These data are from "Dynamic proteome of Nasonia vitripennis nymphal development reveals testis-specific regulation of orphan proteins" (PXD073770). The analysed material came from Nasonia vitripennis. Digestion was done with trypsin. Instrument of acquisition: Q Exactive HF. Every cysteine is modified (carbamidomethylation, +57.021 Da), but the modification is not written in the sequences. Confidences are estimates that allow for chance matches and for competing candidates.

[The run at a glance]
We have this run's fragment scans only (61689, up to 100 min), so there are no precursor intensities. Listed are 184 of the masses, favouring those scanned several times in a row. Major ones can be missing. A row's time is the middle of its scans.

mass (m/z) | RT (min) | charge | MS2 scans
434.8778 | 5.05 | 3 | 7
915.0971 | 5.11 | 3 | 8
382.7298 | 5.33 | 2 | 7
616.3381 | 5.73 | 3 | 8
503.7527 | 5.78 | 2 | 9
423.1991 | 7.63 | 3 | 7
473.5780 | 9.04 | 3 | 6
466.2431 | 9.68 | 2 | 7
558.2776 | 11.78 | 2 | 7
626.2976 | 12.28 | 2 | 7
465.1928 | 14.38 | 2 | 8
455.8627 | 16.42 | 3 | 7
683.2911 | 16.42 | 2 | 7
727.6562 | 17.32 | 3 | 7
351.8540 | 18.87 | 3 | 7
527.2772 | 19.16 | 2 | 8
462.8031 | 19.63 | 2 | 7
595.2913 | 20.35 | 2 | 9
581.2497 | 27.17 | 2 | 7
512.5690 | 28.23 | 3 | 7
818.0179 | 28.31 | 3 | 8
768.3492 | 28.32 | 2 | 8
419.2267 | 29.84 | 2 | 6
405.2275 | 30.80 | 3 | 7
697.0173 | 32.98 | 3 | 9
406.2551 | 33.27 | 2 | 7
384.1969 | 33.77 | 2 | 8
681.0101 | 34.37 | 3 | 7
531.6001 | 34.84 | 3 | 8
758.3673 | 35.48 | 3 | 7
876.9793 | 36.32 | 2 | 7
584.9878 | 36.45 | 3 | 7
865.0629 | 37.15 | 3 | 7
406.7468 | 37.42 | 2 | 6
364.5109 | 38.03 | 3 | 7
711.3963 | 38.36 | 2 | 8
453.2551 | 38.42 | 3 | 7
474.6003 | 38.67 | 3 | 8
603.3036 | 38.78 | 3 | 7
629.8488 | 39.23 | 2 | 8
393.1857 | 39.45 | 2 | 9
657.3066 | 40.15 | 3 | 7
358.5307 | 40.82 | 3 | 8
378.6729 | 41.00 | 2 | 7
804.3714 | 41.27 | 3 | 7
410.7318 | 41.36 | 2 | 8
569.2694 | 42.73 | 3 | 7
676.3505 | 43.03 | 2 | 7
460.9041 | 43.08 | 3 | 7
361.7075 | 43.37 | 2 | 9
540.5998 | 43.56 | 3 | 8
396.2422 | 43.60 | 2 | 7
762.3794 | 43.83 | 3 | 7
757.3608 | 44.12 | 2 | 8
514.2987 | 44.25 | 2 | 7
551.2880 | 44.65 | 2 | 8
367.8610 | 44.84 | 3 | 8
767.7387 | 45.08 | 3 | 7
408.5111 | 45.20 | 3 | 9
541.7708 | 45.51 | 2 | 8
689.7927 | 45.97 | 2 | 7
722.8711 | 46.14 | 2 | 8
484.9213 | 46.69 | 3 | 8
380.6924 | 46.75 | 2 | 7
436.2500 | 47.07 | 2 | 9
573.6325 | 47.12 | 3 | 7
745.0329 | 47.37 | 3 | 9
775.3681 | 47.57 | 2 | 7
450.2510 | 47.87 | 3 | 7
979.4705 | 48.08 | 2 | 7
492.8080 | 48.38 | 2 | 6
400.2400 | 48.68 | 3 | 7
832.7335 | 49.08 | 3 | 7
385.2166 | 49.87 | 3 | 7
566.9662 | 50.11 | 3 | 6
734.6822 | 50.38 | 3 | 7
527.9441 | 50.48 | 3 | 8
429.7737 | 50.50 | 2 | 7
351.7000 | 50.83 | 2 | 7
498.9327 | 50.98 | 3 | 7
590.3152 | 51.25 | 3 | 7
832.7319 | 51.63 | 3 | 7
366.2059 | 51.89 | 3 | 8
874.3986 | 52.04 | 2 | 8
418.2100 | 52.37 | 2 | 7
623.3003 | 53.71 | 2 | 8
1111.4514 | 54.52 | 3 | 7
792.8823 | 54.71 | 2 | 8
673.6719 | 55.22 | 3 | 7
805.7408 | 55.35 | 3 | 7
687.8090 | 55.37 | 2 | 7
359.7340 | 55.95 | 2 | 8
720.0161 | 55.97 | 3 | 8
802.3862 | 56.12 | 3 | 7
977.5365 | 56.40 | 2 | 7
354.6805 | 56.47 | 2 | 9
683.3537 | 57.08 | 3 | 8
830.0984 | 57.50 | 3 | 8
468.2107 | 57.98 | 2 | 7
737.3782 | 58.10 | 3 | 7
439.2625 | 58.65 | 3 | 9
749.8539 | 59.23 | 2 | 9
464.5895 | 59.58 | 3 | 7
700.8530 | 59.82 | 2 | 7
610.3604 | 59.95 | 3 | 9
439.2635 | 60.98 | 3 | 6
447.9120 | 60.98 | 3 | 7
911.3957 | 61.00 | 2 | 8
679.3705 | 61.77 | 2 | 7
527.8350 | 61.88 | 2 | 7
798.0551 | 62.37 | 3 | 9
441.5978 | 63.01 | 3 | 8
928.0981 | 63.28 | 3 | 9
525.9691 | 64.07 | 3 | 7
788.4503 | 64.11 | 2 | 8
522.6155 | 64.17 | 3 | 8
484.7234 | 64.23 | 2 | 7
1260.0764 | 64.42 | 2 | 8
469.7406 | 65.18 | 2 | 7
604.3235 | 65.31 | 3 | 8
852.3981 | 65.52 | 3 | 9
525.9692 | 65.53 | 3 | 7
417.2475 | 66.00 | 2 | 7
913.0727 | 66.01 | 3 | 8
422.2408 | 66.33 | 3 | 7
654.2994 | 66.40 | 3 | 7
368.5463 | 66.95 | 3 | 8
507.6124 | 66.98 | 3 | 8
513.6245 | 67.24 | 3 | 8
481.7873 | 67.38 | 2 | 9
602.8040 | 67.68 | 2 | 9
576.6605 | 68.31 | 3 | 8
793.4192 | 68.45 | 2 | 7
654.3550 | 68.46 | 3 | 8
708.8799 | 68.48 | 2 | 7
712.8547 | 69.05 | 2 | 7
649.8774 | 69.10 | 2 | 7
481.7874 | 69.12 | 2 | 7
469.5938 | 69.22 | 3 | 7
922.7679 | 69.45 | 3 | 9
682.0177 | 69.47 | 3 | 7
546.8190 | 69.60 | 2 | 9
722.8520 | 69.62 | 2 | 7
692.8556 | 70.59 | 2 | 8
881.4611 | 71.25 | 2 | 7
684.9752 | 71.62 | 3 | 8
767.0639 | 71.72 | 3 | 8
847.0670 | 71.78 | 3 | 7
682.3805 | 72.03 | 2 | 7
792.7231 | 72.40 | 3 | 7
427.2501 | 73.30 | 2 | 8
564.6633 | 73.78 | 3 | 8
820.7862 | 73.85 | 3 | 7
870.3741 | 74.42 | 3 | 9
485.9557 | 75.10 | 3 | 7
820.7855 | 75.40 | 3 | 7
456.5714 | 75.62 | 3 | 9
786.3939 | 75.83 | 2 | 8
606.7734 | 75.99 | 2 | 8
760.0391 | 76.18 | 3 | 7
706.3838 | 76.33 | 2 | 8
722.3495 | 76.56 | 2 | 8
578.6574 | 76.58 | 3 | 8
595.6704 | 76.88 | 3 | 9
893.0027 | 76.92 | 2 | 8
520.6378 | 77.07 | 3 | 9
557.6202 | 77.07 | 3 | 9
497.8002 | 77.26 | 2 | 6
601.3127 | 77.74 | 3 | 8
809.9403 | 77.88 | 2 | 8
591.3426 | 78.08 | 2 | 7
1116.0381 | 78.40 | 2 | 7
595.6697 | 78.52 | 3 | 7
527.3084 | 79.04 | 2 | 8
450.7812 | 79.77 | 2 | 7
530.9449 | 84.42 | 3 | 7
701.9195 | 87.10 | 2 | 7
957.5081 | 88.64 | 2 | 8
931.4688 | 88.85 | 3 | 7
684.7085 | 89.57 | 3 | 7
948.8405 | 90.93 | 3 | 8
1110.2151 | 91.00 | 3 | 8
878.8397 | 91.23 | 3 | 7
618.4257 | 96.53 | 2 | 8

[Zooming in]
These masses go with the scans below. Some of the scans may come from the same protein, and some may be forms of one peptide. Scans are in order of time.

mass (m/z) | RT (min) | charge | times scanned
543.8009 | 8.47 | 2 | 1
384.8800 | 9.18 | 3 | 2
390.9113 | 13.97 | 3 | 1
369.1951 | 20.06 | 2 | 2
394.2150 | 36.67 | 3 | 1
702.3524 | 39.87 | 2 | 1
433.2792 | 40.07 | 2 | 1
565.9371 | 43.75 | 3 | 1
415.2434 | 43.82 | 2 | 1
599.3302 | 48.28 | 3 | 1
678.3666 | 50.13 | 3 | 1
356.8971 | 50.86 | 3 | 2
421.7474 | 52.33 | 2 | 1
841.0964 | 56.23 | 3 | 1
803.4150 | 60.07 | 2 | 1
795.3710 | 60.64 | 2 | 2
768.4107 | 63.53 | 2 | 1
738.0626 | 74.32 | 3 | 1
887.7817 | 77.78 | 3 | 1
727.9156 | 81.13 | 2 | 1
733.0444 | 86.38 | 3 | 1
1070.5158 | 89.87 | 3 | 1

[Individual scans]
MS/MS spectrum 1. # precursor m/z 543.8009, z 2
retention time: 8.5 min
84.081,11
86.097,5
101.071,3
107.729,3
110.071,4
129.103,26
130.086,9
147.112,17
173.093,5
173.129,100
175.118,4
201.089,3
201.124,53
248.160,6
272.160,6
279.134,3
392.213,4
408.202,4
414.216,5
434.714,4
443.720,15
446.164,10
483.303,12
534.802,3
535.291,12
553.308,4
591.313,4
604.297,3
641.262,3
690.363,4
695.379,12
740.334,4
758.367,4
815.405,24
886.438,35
What it could be:
- RVVQPDGSTK [strong, 90%]
Interpreted peaks: 129.10 [y1-H2O] | 147.11 [y1] | 695.38 [b6] | 483.30 [b4] | 84.08 [imm K-NH3] | 130.09 [y1-NH3] | 248.16 [y2] | 392.21 [y4] | 604.30 [y6] | 101.07 [imm Q]

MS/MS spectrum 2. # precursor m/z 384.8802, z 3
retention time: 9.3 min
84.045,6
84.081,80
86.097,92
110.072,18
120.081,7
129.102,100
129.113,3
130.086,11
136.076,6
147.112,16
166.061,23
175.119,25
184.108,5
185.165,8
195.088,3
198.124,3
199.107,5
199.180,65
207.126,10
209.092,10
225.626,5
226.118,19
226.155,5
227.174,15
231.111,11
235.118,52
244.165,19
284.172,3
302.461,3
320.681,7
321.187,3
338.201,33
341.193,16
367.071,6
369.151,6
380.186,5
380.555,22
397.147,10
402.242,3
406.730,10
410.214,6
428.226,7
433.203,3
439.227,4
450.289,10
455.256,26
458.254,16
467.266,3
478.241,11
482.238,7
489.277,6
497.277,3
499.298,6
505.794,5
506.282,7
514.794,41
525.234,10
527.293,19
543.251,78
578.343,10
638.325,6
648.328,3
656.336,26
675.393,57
What it could be:
- DKPHPQFKR [very strong, 99%]
Interpreted peaks: 84.08 [imm K-NH3] | 675.39 [y5] | 338.20 [y5²⁺] | 455.26 [y7²⁺] | 175.12 [y1] | 226.12 [b2-H2O] | 110.07 [imm H] | 231.11 [b4-NH3²⁺] | 478.24 [b4] | 406.73 [y6²⁺] | 578.34 [y4] | 120.08 [imm F] | 84.05 [imm Q-NH3] | 129.11 [imm R]

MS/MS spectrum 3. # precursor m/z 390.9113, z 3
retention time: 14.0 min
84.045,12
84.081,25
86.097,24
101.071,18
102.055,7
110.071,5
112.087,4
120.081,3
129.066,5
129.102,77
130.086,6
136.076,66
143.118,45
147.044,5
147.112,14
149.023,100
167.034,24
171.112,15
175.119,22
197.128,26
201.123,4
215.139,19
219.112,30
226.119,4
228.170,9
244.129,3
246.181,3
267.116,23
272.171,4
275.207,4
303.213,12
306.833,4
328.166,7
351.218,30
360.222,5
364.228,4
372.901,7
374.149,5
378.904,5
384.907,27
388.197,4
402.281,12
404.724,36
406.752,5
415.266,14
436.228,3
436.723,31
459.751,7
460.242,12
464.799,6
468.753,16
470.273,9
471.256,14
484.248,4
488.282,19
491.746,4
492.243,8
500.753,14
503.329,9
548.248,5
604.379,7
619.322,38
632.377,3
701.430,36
What it could be:
- EIVKPTTVKR [very strong, 99%]
Interpreted peaks: 701.43 [y6] | 351.22 [y6²⁺] | 384.91 [parent-H2O³⁺] | 84.08 [imm K-NH3] | 86.10 [imm L/I] | 175.12 [y1] | 215.14 [a2] | 415.27 [y7²⁺] | 303.21 [y2] | 402.28 [y3] | 84.05 [imm E-H2O] | 503.33 [y4] | 604.38 [y5] | 102.06 [a1] | 464.80 [y8²⁺] | 406.75 [y7-NH3²⁺] | 112.09 [imm R-NH3]

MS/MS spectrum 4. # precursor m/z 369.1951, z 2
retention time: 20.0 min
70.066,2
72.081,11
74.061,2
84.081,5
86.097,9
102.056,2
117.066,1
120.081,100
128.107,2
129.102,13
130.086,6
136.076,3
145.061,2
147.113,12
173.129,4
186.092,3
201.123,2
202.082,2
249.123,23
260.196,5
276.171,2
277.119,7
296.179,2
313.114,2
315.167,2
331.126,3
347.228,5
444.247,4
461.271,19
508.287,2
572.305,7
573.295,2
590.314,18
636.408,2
What it could be:
- FETAAAK [weak, 50%]
Interpreted peaks: 120.08 [imm F] | 249.12 [a2] | 461.27 [y5] | 590.31 [y6] | 129.10 [y1-H2O] | 147.11 [y1] | 277.12 [b2] | 572.31 [y6-H2O] | 130.09 [y1-NH3] | 84.08 [imm K-NH3] | 444.25 [y5-NH3] | 315.17 [TAAA internal] | 74.06 [imm T] | 201.12 [y2-NH3] | 573.30 [y6-NH3] | 102.06 [imm E]

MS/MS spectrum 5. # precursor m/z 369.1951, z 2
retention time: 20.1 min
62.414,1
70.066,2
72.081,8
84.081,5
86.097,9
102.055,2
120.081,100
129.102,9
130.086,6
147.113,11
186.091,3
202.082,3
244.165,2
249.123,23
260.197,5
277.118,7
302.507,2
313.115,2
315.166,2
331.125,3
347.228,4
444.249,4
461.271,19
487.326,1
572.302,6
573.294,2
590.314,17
What it could be:
- FETAAAK [weak, 55%]
Interpreted peaks: 120.08 [imm F] | 249.12 [a2] | 461.27 [y5] | 590.31 [y6] | 147.11 [y1] | 129.10 [y1-H2O] | 277.12 [b2] | 130.09 [y1-NH3] | 572.30 [y6-H2O] | 84.08 [imm K-NH3] | 444.25 [y5-NH3] | 315.17 [TAAA internal] | 102.06 [imm E] | 573.29 [y6-NH3]

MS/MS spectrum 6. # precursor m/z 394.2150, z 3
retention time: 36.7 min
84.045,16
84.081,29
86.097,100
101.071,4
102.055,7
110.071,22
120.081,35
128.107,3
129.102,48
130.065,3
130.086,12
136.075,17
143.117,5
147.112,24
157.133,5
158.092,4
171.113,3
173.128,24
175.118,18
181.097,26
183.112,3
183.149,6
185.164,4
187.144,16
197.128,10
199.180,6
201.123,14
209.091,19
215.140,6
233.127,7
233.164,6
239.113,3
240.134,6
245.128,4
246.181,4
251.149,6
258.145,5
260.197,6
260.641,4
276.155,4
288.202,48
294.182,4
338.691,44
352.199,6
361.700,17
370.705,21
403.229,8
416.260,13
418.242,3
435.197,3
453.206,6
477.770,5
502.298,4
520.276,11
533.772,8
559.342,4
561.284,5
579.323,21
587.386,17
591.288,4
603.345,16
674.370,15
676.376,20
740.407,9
What it could be:
- EPTIHTVDLR [very strong, 99%]
Interpreted peaks: 86.10 [imm L/I] | 288.20 [y2] | 110.07 [imm H] | 370.71 [y6²⁺] | 209.09 [b2-H2O] | 175.12 [y1] | 361.70 [y6-H2O²⁺] | 603.35 [y5] | 84.05 [imm E-H2O] | 740.41 [y6] | 403.23 [y3] | 102.06 [a1] | 453.21 [HTVD internal] | 352.20 [TIH internal] | 477.77 [y8²⁺] | 502.30 [y4] | 158.09 [y1-NH3] | 418.24 [y7-H2O²⁺]

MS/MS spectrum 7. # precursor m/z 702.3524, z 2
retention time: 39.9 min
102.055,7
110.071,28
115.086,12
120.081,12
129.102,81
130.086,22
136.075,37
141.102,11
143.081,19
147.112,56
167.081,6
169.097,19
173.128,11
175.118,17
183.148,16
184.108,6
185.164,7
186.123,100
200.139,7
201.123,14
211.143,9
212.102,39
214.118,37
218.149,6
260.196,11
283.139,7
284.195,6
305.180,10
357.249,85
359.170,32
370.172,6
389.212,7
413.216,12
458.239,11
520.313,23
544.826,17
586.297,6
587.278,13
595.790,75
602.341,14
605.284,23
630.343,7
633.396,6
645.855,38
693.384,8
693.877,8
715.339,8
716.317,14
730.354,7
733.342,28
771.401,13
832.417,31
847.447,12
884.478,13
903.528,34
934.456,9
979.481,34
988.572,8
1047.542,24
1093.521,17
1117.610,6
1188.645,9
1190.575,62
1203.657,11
What it could be:
- NVPNFVQSEGNAK [very strong, 99%]
Interpreted peaks: 186.12 [a2] | 129.10 [y1-H2O] | 595.79 [y11²⁺] | 1190.58 [y11] | 147.11 [y1] | 212.10 [PN internal] | 214.12 [b2] | 979.48 [y9] | 359.17 [PNF internal] | 832.42 [y8] | 733.34 [y7] | 605.28 [y6] | 130.09 [y1-NH3] | 1093.52 [y10] | 716.32 [y7-NH3] | 201.12 [y2-NH3] | 587.28 [y6-H2O] | 120.08 [imm F] | 458.24 [VPNF internal] | 715.34 [y7-H2O] | 389.21 [y4] | 200.14 [y2-H2O] | 102.06 [imm E] | 184.11 [PN-CO internal] | 586.30 [PNFVQ internal] | 218.15 [y2]
Probably co-isolated: ISDGKGNVLYPIK/2 at m/z 702.40, with 260.20 [y2] | 357.25 [y3] | 520.31 [y4] | 633.40 [y5] | 771.40 [b8] | 884.48 [b9] | 903.53 [y8] | 1047.54 [b10]

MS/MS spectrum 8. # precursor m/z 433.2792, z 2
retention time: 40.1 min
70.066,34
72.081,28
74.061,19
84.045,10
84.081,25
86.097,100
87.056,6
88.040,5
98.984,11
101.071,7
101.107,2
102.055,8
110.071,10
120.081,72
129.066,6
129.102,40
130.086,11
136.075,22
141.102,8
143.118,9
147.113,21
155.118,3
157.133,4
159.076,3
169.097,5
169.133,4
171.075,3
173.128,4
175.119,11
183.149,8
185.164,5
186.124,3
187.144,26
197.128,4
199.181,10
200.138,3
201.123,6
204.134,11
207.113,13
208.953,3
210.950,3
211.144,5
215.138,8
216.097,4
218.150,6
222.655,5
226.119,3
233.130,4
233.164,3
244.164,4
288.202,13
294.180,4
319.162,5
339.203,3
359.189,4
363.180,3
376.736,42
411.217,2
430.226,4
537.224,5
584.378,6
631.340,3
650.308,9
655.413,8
What it could be:
- LPAGPLVAK [very strong, 99%]
Interpreted peaks: 86.10 [imm L/I] | 376.74 [y8²⁺] | 129.10 [y1-H2O] | 70.07 [imm P] | 72.08 [imm V] | 84.08 [imm K-NH3] | 147.11 [y1] | 130.09 [y1-NH3] | 655.41 [y7] | 183.15 [a2] | 584.38 [y6] | 201.12 [y2-NH3] | 218.15 [y2] | 211.14 [b2] | 226.12 [PAG internal] | 200.14 [y2-H2O] | 339.20 [b4] | 101.11 [imm K]

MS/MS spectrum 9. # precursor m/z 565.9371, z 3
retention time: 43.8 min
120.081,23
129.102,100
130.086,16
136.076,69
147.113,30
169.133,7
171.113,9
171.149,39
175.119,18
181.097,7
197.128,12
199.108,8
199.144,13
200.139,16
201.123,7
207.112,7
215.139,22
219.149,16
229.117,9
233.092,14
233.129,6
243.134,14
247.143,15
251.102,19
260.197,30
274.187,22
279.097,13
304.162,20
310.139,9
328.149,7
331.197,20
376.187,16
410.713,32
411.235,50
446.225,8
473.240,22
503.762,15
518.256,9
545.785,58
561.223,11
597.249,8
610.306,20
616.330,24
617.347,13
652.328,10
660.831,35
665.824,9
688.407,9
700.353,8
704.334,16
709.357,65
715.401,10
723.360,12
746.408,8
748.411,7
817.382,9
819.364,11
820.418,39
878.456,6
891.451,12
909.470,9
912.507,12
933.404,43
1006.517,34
What it could be:
- YDPTEPGDYRVEVR [very strong, 99%]
Interpreted peaks: 136.08 [imm Y] | 709.36 [y12²⁺] | 545.79 [y9²⁺] | 411.24 [y6²⁺] | 660.83 [y11²⁺] | 473.24 [y12³⁺] | 274.19 [y2] | 610.31 [y10²⁺] | 251.10 [a2] | 175.12 [y1] | 279.10 [b2] | 310.14 [PTE-H2O internal] | 700.35 [y12-H2O²⁺] | 597.25 [PTEPGD internal] | 328.15 [PTE internal]
Probably co-isolated: AKFVELPYENKDLK/3 at m/z 565.31, with 147.11 [y1] | 200.14 [b2] | 260.20 [y2] | 688.41 [b6] | 746.41 [y6] | 909.47 [y7] | 1006.52 [y8]

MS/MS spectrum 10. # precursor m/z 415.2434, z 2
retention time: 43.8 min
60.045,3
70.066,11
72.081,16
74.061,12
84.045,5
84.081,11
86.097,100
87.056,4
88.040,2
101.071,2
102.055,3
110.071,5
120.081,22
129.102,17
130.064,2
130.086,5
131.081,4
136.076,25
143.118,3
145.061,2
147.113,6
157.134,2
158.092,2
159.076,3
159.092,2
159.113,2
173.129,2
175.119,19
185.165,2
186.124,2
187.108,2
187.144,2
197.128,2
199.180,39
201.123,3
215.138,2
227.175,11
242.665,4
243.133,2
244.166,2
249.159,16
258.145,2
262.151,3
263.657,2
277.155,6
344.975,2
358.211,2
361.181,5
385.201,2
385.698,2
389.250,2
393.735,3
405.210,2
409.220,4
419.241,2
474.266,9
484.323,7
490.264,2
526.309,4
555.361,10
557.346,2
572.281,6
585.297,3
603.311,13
What it could be:
- LLELADR [strong, 95%]
Interpreted peaks: 86.10 [imm L/I] | 199.18 [a2] | 175.12 [y1] | 603.31 [y5] | 227.18 [b2] | 474.27 [y4] | 361.18 [y3] | 84.05 [imm E-H2O] | 585.30 [y5-H2O] | 102.06 [imm E] | 243.13 [LE internal] | 215.14 [LE-CO internal] | 158.09 [y1-NH3] | 88.04 [imm D]

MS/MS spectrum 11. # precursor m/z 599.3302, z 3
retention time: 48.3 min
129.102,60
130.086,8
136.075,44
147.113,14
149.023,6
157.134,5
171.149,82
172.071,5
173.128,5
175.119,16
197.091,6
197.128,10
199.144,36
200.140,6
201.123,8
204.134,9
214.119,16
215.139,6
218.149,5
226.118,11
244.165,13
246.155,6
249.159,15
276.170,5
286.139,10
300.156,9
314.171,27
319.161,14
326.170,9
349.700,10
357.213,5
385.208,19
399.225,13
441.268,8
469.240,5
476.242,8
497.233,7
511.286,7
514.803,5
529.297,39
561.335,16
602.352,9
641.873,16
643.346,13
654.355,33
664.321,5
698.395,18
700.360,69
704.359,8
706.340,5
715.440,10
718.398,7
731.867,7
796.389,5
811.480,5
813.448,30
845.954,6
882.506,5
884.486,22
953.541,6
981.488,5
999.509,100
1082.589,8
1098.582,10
What it could be:
- VNFKPQEAALHSLSVR [very strong, 99%]
Interpreted peaks: 654.36 [y12²⁺] | 698.40 [y6] | 214.12 [b2] | 175.12 [y1] | 561.34 [y5] | 349.70 [y6²⁺] | 1098.58 [b10] | 1082.59 [y10] | 718.40 [b13²⁺] | 953.54 [y9] | 197.09 [b2-NH3] | 882.51 [y8] | 811.48 [y7]

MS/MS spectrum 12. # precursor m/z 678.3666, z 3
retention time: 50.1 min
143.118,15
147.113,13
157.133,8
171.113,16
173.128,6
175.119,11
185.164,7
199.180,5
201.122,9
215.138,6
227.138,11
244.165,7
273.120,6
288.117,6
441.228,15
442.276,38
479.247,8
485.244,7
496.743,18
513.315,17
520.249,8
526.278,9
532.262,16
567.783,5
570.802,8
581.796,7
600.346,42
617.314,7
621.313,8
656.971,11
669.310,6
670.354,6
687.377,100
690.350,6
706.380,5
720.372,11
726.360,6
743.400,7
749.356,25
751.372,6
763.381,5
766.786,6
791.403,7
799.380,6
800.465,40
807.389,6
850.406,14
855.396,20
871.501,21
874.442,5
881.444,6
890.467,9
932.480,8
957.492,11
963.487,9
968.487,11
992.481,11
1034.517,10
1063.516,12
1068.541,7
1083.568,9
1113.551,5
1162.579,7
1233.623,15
What it could be:
- VAPDAHVTVSGQALSSAPLGR [very strong, 99%]
Interpreted peaks: 687.38 [y7] | 600.35 [y6] | 800.47 [y8] | 442.28 [y4] | 871.50 [y9] | 513.32 [y5] | 171.11 [b2] | 1233.62 [b13] | 143.12 [a2] | 175.12 [y1] | 1034.52 [b11] | 201.12 [VT internal] | 890.47 [b9] | 520.25 [PDAHV internal] | 617.31 [b13²⁺] | 1162.58 [b12] | 581.80 [b12²⁺] | 791.40 [b8] | 690.35 [b7] | 670.35 [y7-NH3] | 173.13 [VT-CO internal] | 273.12 [SGQ internal]
Probably co-isolated: CGVKPEQIGVITPYEGQR/3 at m/z 677.68, with 749.36 [y6] | 799.38 [b7] | 850.41 [y7] | 963.49 [y8]

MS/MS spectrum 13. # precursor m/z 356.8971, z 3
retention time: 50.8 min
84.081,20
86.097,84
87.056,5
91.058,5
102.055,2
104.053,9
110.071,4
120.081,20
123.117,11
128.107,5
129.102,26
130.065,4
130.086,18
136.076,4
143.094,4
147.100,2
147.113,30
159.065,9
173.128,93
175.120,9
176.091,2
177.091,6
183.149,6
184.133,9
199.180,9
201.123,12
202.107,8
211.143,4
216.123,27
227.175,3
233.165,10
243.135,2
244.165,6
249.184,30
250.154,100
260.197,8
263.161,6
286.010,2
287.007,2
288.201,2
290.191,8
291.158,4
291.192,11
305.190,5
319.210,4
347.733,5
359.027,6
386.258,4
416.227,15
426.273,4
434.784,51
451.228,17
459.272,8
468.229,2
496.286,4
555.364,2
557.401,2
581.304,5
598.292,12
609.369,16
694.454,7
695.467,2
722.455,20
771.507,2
What it could be:
- SLPLREILK [very weak, 35%]
- LGVEPLLKAK at M+1 [very weak, 10%]
The fragments do not clearly separate these candidates.
Interpreted peaks, assuming the first: 173.13 [a2] | 86.10 [imm L/I] | 434.78 [y7²⁺] | 147.11 [y1] | 129.10 [y1-H2O] | 84.08 [imm K-NH3] | 722.46 [PLREIL internal] | 130.09 [y1-NH3] | 609.37 [PLREI internal] | 201.12 [b2] | 260.20 [y2] | 290.19 [y7³⁺] | 426.27 [y7-NH3²⁺] | 496.29 [PLRE internal] | 386.26 [y6²⁺] | 771.51 [y6] | 102.06 [imm E]

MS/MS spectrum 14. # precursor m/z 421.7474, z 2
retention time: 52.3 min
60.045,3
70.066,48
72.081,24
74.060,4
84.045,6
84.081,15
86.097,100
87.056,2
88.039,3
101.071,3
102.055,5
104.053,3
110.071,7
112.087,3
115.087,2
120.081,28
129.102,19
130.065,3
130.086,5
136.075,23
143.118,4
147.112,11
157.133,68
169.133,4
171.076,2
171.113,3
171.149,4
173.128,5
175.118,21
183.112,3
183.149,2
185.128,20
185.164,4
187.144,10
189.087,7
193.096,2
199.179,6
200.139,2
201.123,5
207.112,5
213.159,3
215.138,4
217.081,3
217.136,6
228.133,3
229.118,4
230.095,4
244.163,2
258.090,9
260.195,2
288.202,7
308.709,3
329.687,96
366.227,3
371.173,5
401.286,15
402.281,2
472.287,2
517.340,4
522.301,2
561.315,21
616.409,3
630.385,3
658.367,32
What it could be:
- ALPCLIR [moderate, 70%]
Interpreted peaks: 86.10 [imm L/I] | 329.69 [y5²⁺] | 157.13 [a2] | 70.07 [imm P] | 658.37 [y5] | 175.12 [y1] | 561.32 [y4] | 185.13 [b2] | 401.29 [y3] | 258.09 [PC internal] | 288.20 [y2] | 371.17 [LPC internal] | 230.10 [PC-CO internal] | 112.09 [imm R-NH3]

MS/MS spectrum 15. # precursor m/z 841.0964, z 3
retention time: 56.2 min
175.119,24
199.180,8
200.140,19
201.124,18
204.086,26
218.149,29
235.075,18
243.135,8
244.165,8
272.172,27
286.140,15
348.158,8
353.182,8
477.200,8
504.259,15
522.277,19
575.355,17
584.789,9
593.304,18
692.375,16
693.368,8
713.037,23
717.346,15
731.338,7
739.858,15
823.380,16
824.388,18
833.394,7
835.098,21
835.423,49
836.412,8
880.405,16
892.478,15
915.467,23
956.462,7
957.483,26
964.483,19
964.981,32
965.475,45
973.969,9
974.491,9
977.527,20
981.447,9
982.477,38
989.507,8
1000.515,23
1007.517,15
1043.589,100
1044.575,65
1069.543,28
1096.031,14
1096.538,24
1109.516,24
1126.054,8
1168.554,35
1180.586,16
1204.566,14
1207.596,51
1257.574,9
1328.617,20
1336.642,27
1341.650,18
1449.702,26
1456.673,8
What it could be:
- EVGVHAVSVEYNGHPVNGTPFLAK [strong, 90%]
Interpreted peaks: 1043.59 [y10] | 835.42 [parent-NH3³⁺] | 965.48 [b19-NH3²⁺] | 964.98 [y18²⁺] | 218.15 [y2] | 1096.54 [b21²⁺ iso1] | 1000.52 [y19²⁺] | 915.47 [y17²⁺] | 835.10 [parent-H2O³⁺] | 200.14 [y2-H2O] | 522.28 [b5] | 201.12 [a2] | 593.30 [b6] | 1341.65 [b13] | 575.36 [y5] | 692.38 [b7] | 739.86 [b14²⁺] | 504.26 [b10²⁺] | 286.14 [b3] | 1007.52 [b10] | 1096.03 [b21²⁺] | 973.97 [b19²⁺] | 989.51 [b10-H2O] | 731.34 [b14-NH3²⁺]

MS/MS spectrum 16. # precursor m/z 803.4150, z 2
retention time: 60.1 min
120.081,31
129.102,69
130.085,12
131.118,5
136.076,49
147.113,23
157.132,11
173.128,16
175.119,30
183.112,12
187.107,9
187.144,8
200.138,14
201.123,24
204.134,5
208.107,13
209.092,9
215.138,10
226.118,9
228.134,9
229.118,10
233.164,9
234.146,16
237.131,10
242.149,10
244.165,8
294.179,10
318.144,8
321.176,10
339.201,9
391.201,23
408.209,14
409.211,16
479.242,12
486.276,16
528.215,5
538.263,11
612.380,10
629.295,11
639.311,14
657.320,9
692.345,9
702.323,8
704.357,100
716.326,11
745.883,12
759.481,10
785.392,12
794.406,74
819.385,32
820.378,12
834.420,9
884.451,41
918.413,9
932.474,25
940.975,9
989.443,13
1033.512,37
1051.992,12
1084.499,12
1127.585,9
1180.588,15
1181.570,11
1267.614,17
What it could be:
- QPISFTIDPQASSSK [strong, 90%]
Interpreted peaks: 704.36 [y7] | 794.41 [parent-H2O²⁺] | 129.10 [y1-H2O] | 884.45 [b8-H2O] | 1033.51 [y10] | 819.39 [y8] | 120.08 [imm F] | 932.47 [y9] | 201.12 [IS internal] | 147.11 [y1] | 1267.61 [y12] | 234.15 [y2] | 173.13 [IS-CO internal] | 409.21 [b4-NH3] | 1180.59 [y11] | 408.21 [y4] | 208.11 [b2-H2O] | 183.11 [IS-H2O internal] | 479.24 [y5] | 130.09 [y1-NH3] | 1181.57 [b11-NH3] | 215.14 [TI internal] | 229.12 [ID internal] | 321.18 [y3] | 209.09 [b2-NH3] | 339.20 [b3] | 226.12 [b2] | 657.32 [b6-NH3] | 1127.59 [b10] | 187.14 [TI-CO internal]

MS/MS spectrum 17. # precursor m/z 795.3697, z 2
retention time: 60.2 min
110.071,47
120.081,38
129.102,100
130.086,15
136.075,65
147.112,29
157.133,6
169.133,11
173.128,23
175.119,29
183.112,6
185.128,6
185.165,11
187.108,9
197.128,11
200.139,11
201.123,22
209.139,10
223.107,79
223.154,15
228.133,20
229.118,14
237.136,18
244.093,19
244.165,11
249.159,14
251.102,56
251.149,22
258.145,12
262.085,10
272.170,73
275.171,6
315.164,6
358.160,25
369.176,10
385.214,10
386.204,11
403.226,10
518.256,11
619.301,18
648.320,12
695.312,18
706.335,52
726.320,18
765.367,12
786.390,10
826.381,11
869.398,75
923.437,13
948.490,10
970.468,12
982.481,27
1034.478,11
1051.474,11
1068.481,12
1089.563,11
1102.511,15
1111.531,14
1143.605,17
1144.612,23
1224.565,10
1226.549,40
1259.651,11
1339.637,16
What it could be:
- SYIDELYSTDQQK [very strong, 99%]
Interpreted peaks: 129.10 [y1-H2O] | 223.11 [a2] | 869.40 [y7] | 136.08 [imm Y] | 251.10 [b2] | 706.34 [y6] | 1226.55 [y10] | 147.11 [y1] | 982.48 [y8] | 358.16 [IDE internal] | 619.30 [y5] | 1339.64 [y11] | 130.09 [y1-NH3] | 1111.53 [y9] | 258.15 [y2-NH3] | 386.20 [y3-NH3] | 518.26 [y4] | 403.23 [y3] | 275.17 [y2]

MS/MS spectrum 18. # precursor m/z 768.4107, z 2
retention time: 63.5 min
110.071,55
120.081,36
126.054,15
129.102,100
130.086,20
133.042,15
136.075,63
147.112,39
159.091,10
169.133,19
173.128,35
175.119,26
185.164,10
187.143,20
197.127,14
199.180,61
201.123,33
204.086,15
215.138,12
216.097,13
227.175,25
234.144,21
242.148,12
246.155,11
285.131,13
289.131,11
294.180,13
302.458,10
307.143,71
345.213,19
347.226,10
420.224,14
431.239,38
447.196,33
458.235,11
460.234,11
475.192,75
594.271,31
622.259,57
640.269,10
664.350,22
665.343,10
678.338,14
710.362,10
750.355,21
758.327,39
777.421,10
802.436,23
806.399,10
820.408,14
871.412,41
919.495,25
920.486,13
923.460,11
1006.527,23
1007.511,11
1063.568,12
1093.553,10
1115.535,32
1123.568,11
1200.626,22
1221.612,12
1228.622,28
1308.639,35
What it could be:
- IISSQSLQAFDPTK at M+1 [very strong, 99%]
Interpreted peaks: 129.10 [y1-H2O] | 199.18 [a2] | 147.11 [y1] | 120.08 [imm F] | 1308.64 [y12] | 227.18 [b2] | 919.50 [y8] | 1006.53 [y9] | 130.09 [y1-NH3] | 345.21 [y3] | 678.34 [y6] | 1221.61 [y11] | 460.23 [y4] | 806.40 [y7]

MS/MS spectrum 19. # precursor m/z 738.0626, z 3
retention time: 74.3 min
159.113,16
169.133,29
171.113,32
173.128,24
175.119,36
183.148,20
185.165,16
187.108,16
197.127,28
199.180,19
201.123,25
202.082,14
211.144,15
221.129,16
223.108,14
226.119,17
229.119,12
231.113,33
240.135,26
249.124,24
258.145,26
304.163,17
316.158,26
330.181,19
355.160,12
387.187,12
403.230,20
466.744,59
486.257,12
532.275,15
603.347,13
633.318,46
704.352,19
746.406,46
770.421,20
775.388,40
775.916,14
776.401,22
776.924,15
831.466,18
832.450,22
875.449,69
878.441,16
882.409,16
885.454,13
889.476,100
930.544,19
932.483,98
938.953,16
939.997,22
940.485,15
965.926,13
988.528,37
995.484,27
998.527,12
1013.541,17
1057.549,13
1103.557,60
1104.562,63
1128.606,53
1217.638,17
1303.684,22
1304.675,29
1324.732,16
What it could be:
- VSFTPQEVGSHLVEVSIAGQK [strong, 90%]
Interpreted peaks: 889.48 [y17²⁺] | 932.48 [b18-NH3²⁺] | 633.32 [b12-NH3²⁺] | 258.15 [y2-NH3] | 940.00 [y18²⁺] | 832.45 [y16-NH3²⁺] | 403.23 [y4] | 930.54 [y9] | 831.47 [y8] | 1013.54 [y19²⁺] | 1324.73 [y13] | 159.11 [a2] | 187.11 [b2] | 532.28 [b5] | 776.92 [y15²⁺] | 603.35 [y6] | 355.16 [PQE internal]
Probably co-isolated: VASLDIELTVEER/2 at m/z 737.39, with 171.11 [b2] | 175.12 [y1] | 304.16 [y2] | 486.26 [b5] | 746.41 [y6] | 875.45 [y7] | 988.53 [y8] | 1103.56 [y9] | 1303.68 [y11]

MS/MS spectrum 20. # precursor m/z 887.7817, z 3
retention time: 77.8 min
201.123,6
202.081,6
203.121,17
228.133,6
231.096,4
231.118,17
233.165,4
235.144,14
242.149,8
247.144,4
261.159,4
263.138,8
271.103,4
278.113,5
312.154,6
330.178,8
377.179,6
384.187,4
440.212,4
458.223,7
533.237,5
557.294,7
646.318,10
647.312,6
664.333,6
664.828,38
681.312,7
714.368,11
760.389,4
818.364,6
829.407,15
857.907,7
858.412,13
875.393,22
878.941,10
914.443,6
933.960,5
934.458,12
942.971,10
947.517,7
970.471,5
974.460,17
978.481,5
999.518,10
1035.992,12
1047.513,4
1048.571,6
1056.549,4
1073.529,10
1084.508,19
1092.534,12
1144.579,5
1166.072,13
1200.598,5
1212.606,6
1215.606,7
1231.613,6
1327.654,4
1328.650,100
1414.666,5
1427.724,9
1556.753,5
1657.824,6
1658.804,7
What it could be:
- VYNSSLIQVTEVPSAVVGHACQFR [strong, 90%]
Interpreted peaks: 1328.65 [y12] | 664.83 [y12²⁺] | 875.39 [y7] | 974.46 [y8] | 829.41 [y15²⁺] | 235.14 [a2] | 934.46 [y17-NH3²⁺] | 714.37 [y13²⁺] | 878.94 [y16²⁺] | 646.32 [b6-H2O] | 942.97 [y17²⁺] | 999.52 [y18²⁺] | 1073.53 [y9] | 1427.72 [y13] | 263.14 [b2] | 242.15 [IQ internal] | 681.31 [y5] | 458.22 [QVTE internal] | 377.18 [b3] | 664.33 [b6] | 202.08 [NS internal] | 1231.61 [y11] | 1657.82 [y15] | 647.31 [b6-NH3] | 228.13 [QV internal] | 201.12 [SL internal] | 818.36 [y6] | 278.11 [YN internal] | 933.96 [y17-H2O²⁺] | 1556.75 [y14] | 533.24 [b5-H2O] | 1144.58 [y10] | 231.10 [TE internal] | 760.39 [b7-NH3]

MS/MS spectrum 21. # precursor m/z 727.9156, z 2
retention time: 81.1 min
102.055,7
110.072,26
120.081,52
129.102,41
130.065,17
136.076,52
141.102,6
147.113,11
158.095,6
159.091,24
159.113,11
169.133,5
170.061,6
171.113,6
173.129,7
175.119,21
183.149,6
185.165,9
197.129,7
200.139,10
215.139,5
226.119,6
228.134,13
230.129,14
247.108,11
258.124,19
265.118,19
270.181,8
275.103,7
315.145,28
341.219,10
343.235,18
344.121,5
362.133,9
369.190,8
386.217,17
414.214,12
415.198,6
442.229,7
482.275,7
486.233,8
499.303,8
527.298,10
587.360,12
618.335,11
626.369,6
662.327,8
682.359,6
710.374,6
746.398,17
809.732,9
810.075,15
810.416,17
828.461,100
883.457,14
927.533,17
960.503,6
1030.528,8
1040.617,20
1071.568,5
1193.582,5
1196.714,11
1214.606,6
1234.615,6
What it could be:
- WAGVLVPGSPFPVK at M+1 [very strong, 99%]
Interpreted peaks: 828.46 [y8] | 120.08 [imm F] | 129.10 [y1-H2O] | 315.15 [b3] | 159.09 [imm W] | 1040.62 [y10] | 258.12 [b2] | 343.24 [y3] | 386.22 [a4] | 927.53 [y9] | 230.13 [a2] | 228.13 [AGV internal] | 414.21 [b4] | 587.36 [y5] | 1196.71 [y12] | 147.11 [y1] | 341.22 [AGVL internal] | 527.30 [b5] | 486.23 [PGSPF internal] | 270.18 [GVL internal] | 499.30 [a5] | 626.37 [b6]

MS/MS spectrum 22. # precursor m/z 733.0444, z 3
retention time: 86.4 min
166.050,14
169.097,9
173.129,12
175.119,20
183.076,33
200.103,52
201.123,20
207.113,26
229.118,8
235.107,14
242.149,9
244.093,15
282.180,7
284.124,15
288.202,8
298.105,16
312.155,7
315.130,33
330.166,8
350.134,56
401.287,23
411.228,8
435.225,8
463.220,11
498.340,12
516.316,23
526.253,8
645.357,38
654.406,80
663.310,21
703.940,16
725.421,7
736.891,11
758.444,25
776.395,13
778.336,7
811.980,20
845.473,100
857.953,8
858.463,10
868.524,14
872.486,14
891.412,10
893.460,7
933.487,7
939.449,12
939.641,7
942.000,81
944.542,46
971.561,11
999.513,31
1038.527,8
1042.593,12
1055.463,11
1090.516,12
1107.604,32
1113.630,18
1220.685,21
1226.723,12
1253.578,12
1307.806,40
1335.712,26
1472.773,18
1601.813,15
What it could be:
- AQDPAIEHDLYVSLEDILR [very strong, 99%]
Interpreted peaks: 845.47 [y7] | 942.00 [y16²⁺] | 200.10 [b2] | 944.54 [y8] | 645.36 [y5] | 315.13 [b3] | 183.08 [b2-NH3] | 1107.60 [y9] | 999.51 [y17²⁺] | 1335.71 [y11] | 758.44 [y6] | 516.32 [y4] | 401.29 [y3] | 1220.69 [y10] | 663.31 [PAIEHD internal] | 201.12 [SL internal] | 175.12 [y1] | 1472.77 [y12] | 298.11 [b3-NH3] | 284.12 [DPA internal] | 1601.81 [y13] | 244.09 [QD internal] | 1253.58 [b11] | 1090.52 [b10] | 173.13 [SL-CO internal] | 736.89 [y12²⁺] | 858.46 [y14²⁺ iso1] | 169.10 [PA internal] | 229.12 [DL internal] | 330.17 [SLE internal] | 857.95 [y14²⁺] | 288.20 [y2] | 933.49 [y16-NH3²⁺] | 312.16 [SLE-H2O internal] | 282.18 [PAI internal]

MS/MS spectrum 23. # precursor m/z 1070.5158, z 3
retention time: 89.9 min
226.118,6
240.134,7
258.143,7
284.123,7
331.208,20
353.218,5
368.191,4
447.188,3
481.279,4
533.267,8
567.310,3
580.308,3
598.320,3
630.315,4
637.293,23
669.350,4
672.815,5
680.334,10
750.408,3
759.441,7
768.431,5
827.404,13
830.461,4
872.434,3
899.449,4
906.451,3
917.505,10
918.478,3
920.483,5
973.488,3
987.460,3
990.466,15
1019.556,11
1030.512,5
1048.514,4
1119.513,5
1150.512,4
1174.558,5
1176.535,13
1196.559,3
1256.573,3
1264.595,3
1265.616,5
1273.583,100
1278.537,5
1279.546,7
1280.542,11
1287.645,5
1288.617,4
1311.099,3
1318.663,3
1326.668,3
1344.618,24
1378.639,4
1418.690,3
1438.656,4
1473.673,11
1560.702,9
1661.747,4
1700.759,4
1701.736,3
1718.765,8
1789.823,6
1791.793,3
What it could be: not identified
Part of the spectrum fits: GLSIGASTVMMGSLLAGTSEAPGEYFFSDGVR/3 at m/z 1069.85, with 258.14 [b3] | 331.21 [y3] | 533.27 [y5] | 680.33 [y6] | 827.40 [y7] | 990.47 [y8] | 1048.51 [b11] | 1119.51 [y9] | 1176.54 [y10] | 1273.58 [y11] | 1344.62 [y12] | 1473.67 [y13] | 1560.70 [y14] | 1661.75 [y15] | 1718.77 [y16]

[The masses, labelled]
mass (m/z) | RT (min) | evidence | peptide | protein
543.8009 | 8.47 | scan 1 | RVVQPDGSTK | J domain-containing protein (A0A7M7IRE2)
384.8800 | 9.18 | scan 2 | DKPHPQFKR | J domain-containing protein (A0A7M7IRE2)
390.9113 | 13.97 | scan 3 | EIVKPTTVKR | J domain-containing protein (A0A7M7IRE2)
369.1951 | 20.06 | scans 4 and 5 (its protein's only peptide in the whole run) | FETAAAK (uncertain) | alpha-1,2-Mannosidase (A0A7M7G526), if the peptide is right (rests on one peptide)
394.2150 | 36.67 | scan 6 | EPTIHTVDLR | Calponin-homology (CH) domain-containing protein (A0A7M7QX94)
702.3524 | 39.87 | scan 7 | NVPNFVQSEGNAK | Calponin-homology (CH) domain-containing protein (A0A7M7QX94)
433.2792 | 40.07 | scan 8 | LPAGPLVAK | Calponin-homology (CH) domain-containing protein (A0A7M7QX94)
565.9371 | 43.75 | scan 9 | YDPTEPGDYRVEVR | Calponin-homology (CH) domain-containing protein (A0A7M7QX94)
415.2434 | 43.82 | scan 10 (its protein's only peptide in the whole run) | LLELADR | RNA helicase (A0A7M7H5D4) (rests on one peptide)
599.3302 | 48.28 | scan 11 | VNFKPQEAALHSLSVR | Calponin-homology (CH) domain-containing protein (A0A7M7QX94)
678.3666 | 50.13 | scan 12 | VAPDAHVTVSGQALSSAPLGR | Calponin-homology (CH) domain-containing protein (A0A7M7QX94)
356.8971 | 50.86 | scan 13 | SLPLREILK (only a guess) | 2-oxoglutarate dehydrogenase complex component E1 (A0A7M7QUE5), if the peptide is right
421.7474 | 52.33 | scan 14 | ALPCLIR (uncertain) | Armadillo repeat-containing protein 8 (A0A7M7G7V4), if the peptide is right
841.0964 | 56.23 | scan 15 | EVGVHAVSVEYNGHPVNGTPFLAK | Calponin-homology (CH) domain-containing protein (A0A7M7QX94)
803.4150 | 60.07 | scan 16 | QPISFTIDPQASSSK | Calponin-homology (CH) domain-containing protein (A0A7M7QX94)
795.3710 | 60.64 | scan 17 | SYIDELYSTDQQK | Armadillo repeat-containing protein 8 (A0A7M7G7V4)
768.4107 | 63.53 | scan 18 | IISSQSLQAFDPTK at M+1 | Calponin-homology (CH) domain-containing protein (A0A7M7QX94)
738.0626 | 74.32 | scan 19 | VSFTPQEVGSHLVEVSIAGQK | Calponin-homology (CH) domain-containing protein (A0A7M7QX94)
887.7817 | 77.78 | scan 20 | VYNSSLIQVTEVPSAVVGHACQFR | Calponin-homology (CH) domain-containing protein (A0A7M7QX94)
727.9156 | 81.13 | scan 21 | WAGVLVPGSPFPVK at M+1 | Calponin-homology (CH) domain-containing protein (A0A7M7QX94)
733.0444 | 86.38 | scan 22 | AQDPAIEHDLYVSLEDILR | J domain-containing protein (A0A7M7IRE2)
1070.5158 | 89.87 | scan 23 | unassigned | -

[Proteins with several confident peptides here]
- Scans 1, 2, 3 and 22: 4 peptides of J domain-containing protein (A0A7M7IRE2). These scans cover residues 181-199, 210-219, 262-270 and 309-318 of its 362 residues.
- Scans 6, 7, 8, 9, 11, 12, 15, 16, 18, 19, 20 and 21: 12 peptides of Calponin-homology (CH) domain-containing protein (A0A7M7QX94). These scans cover residues 1184-1237, 1368-1391, 1481-1501, 1636-1645, 1791-1803, 1806-1821, 1856-1870, 2091-2104 and 2820-2847 of its 2882 residues.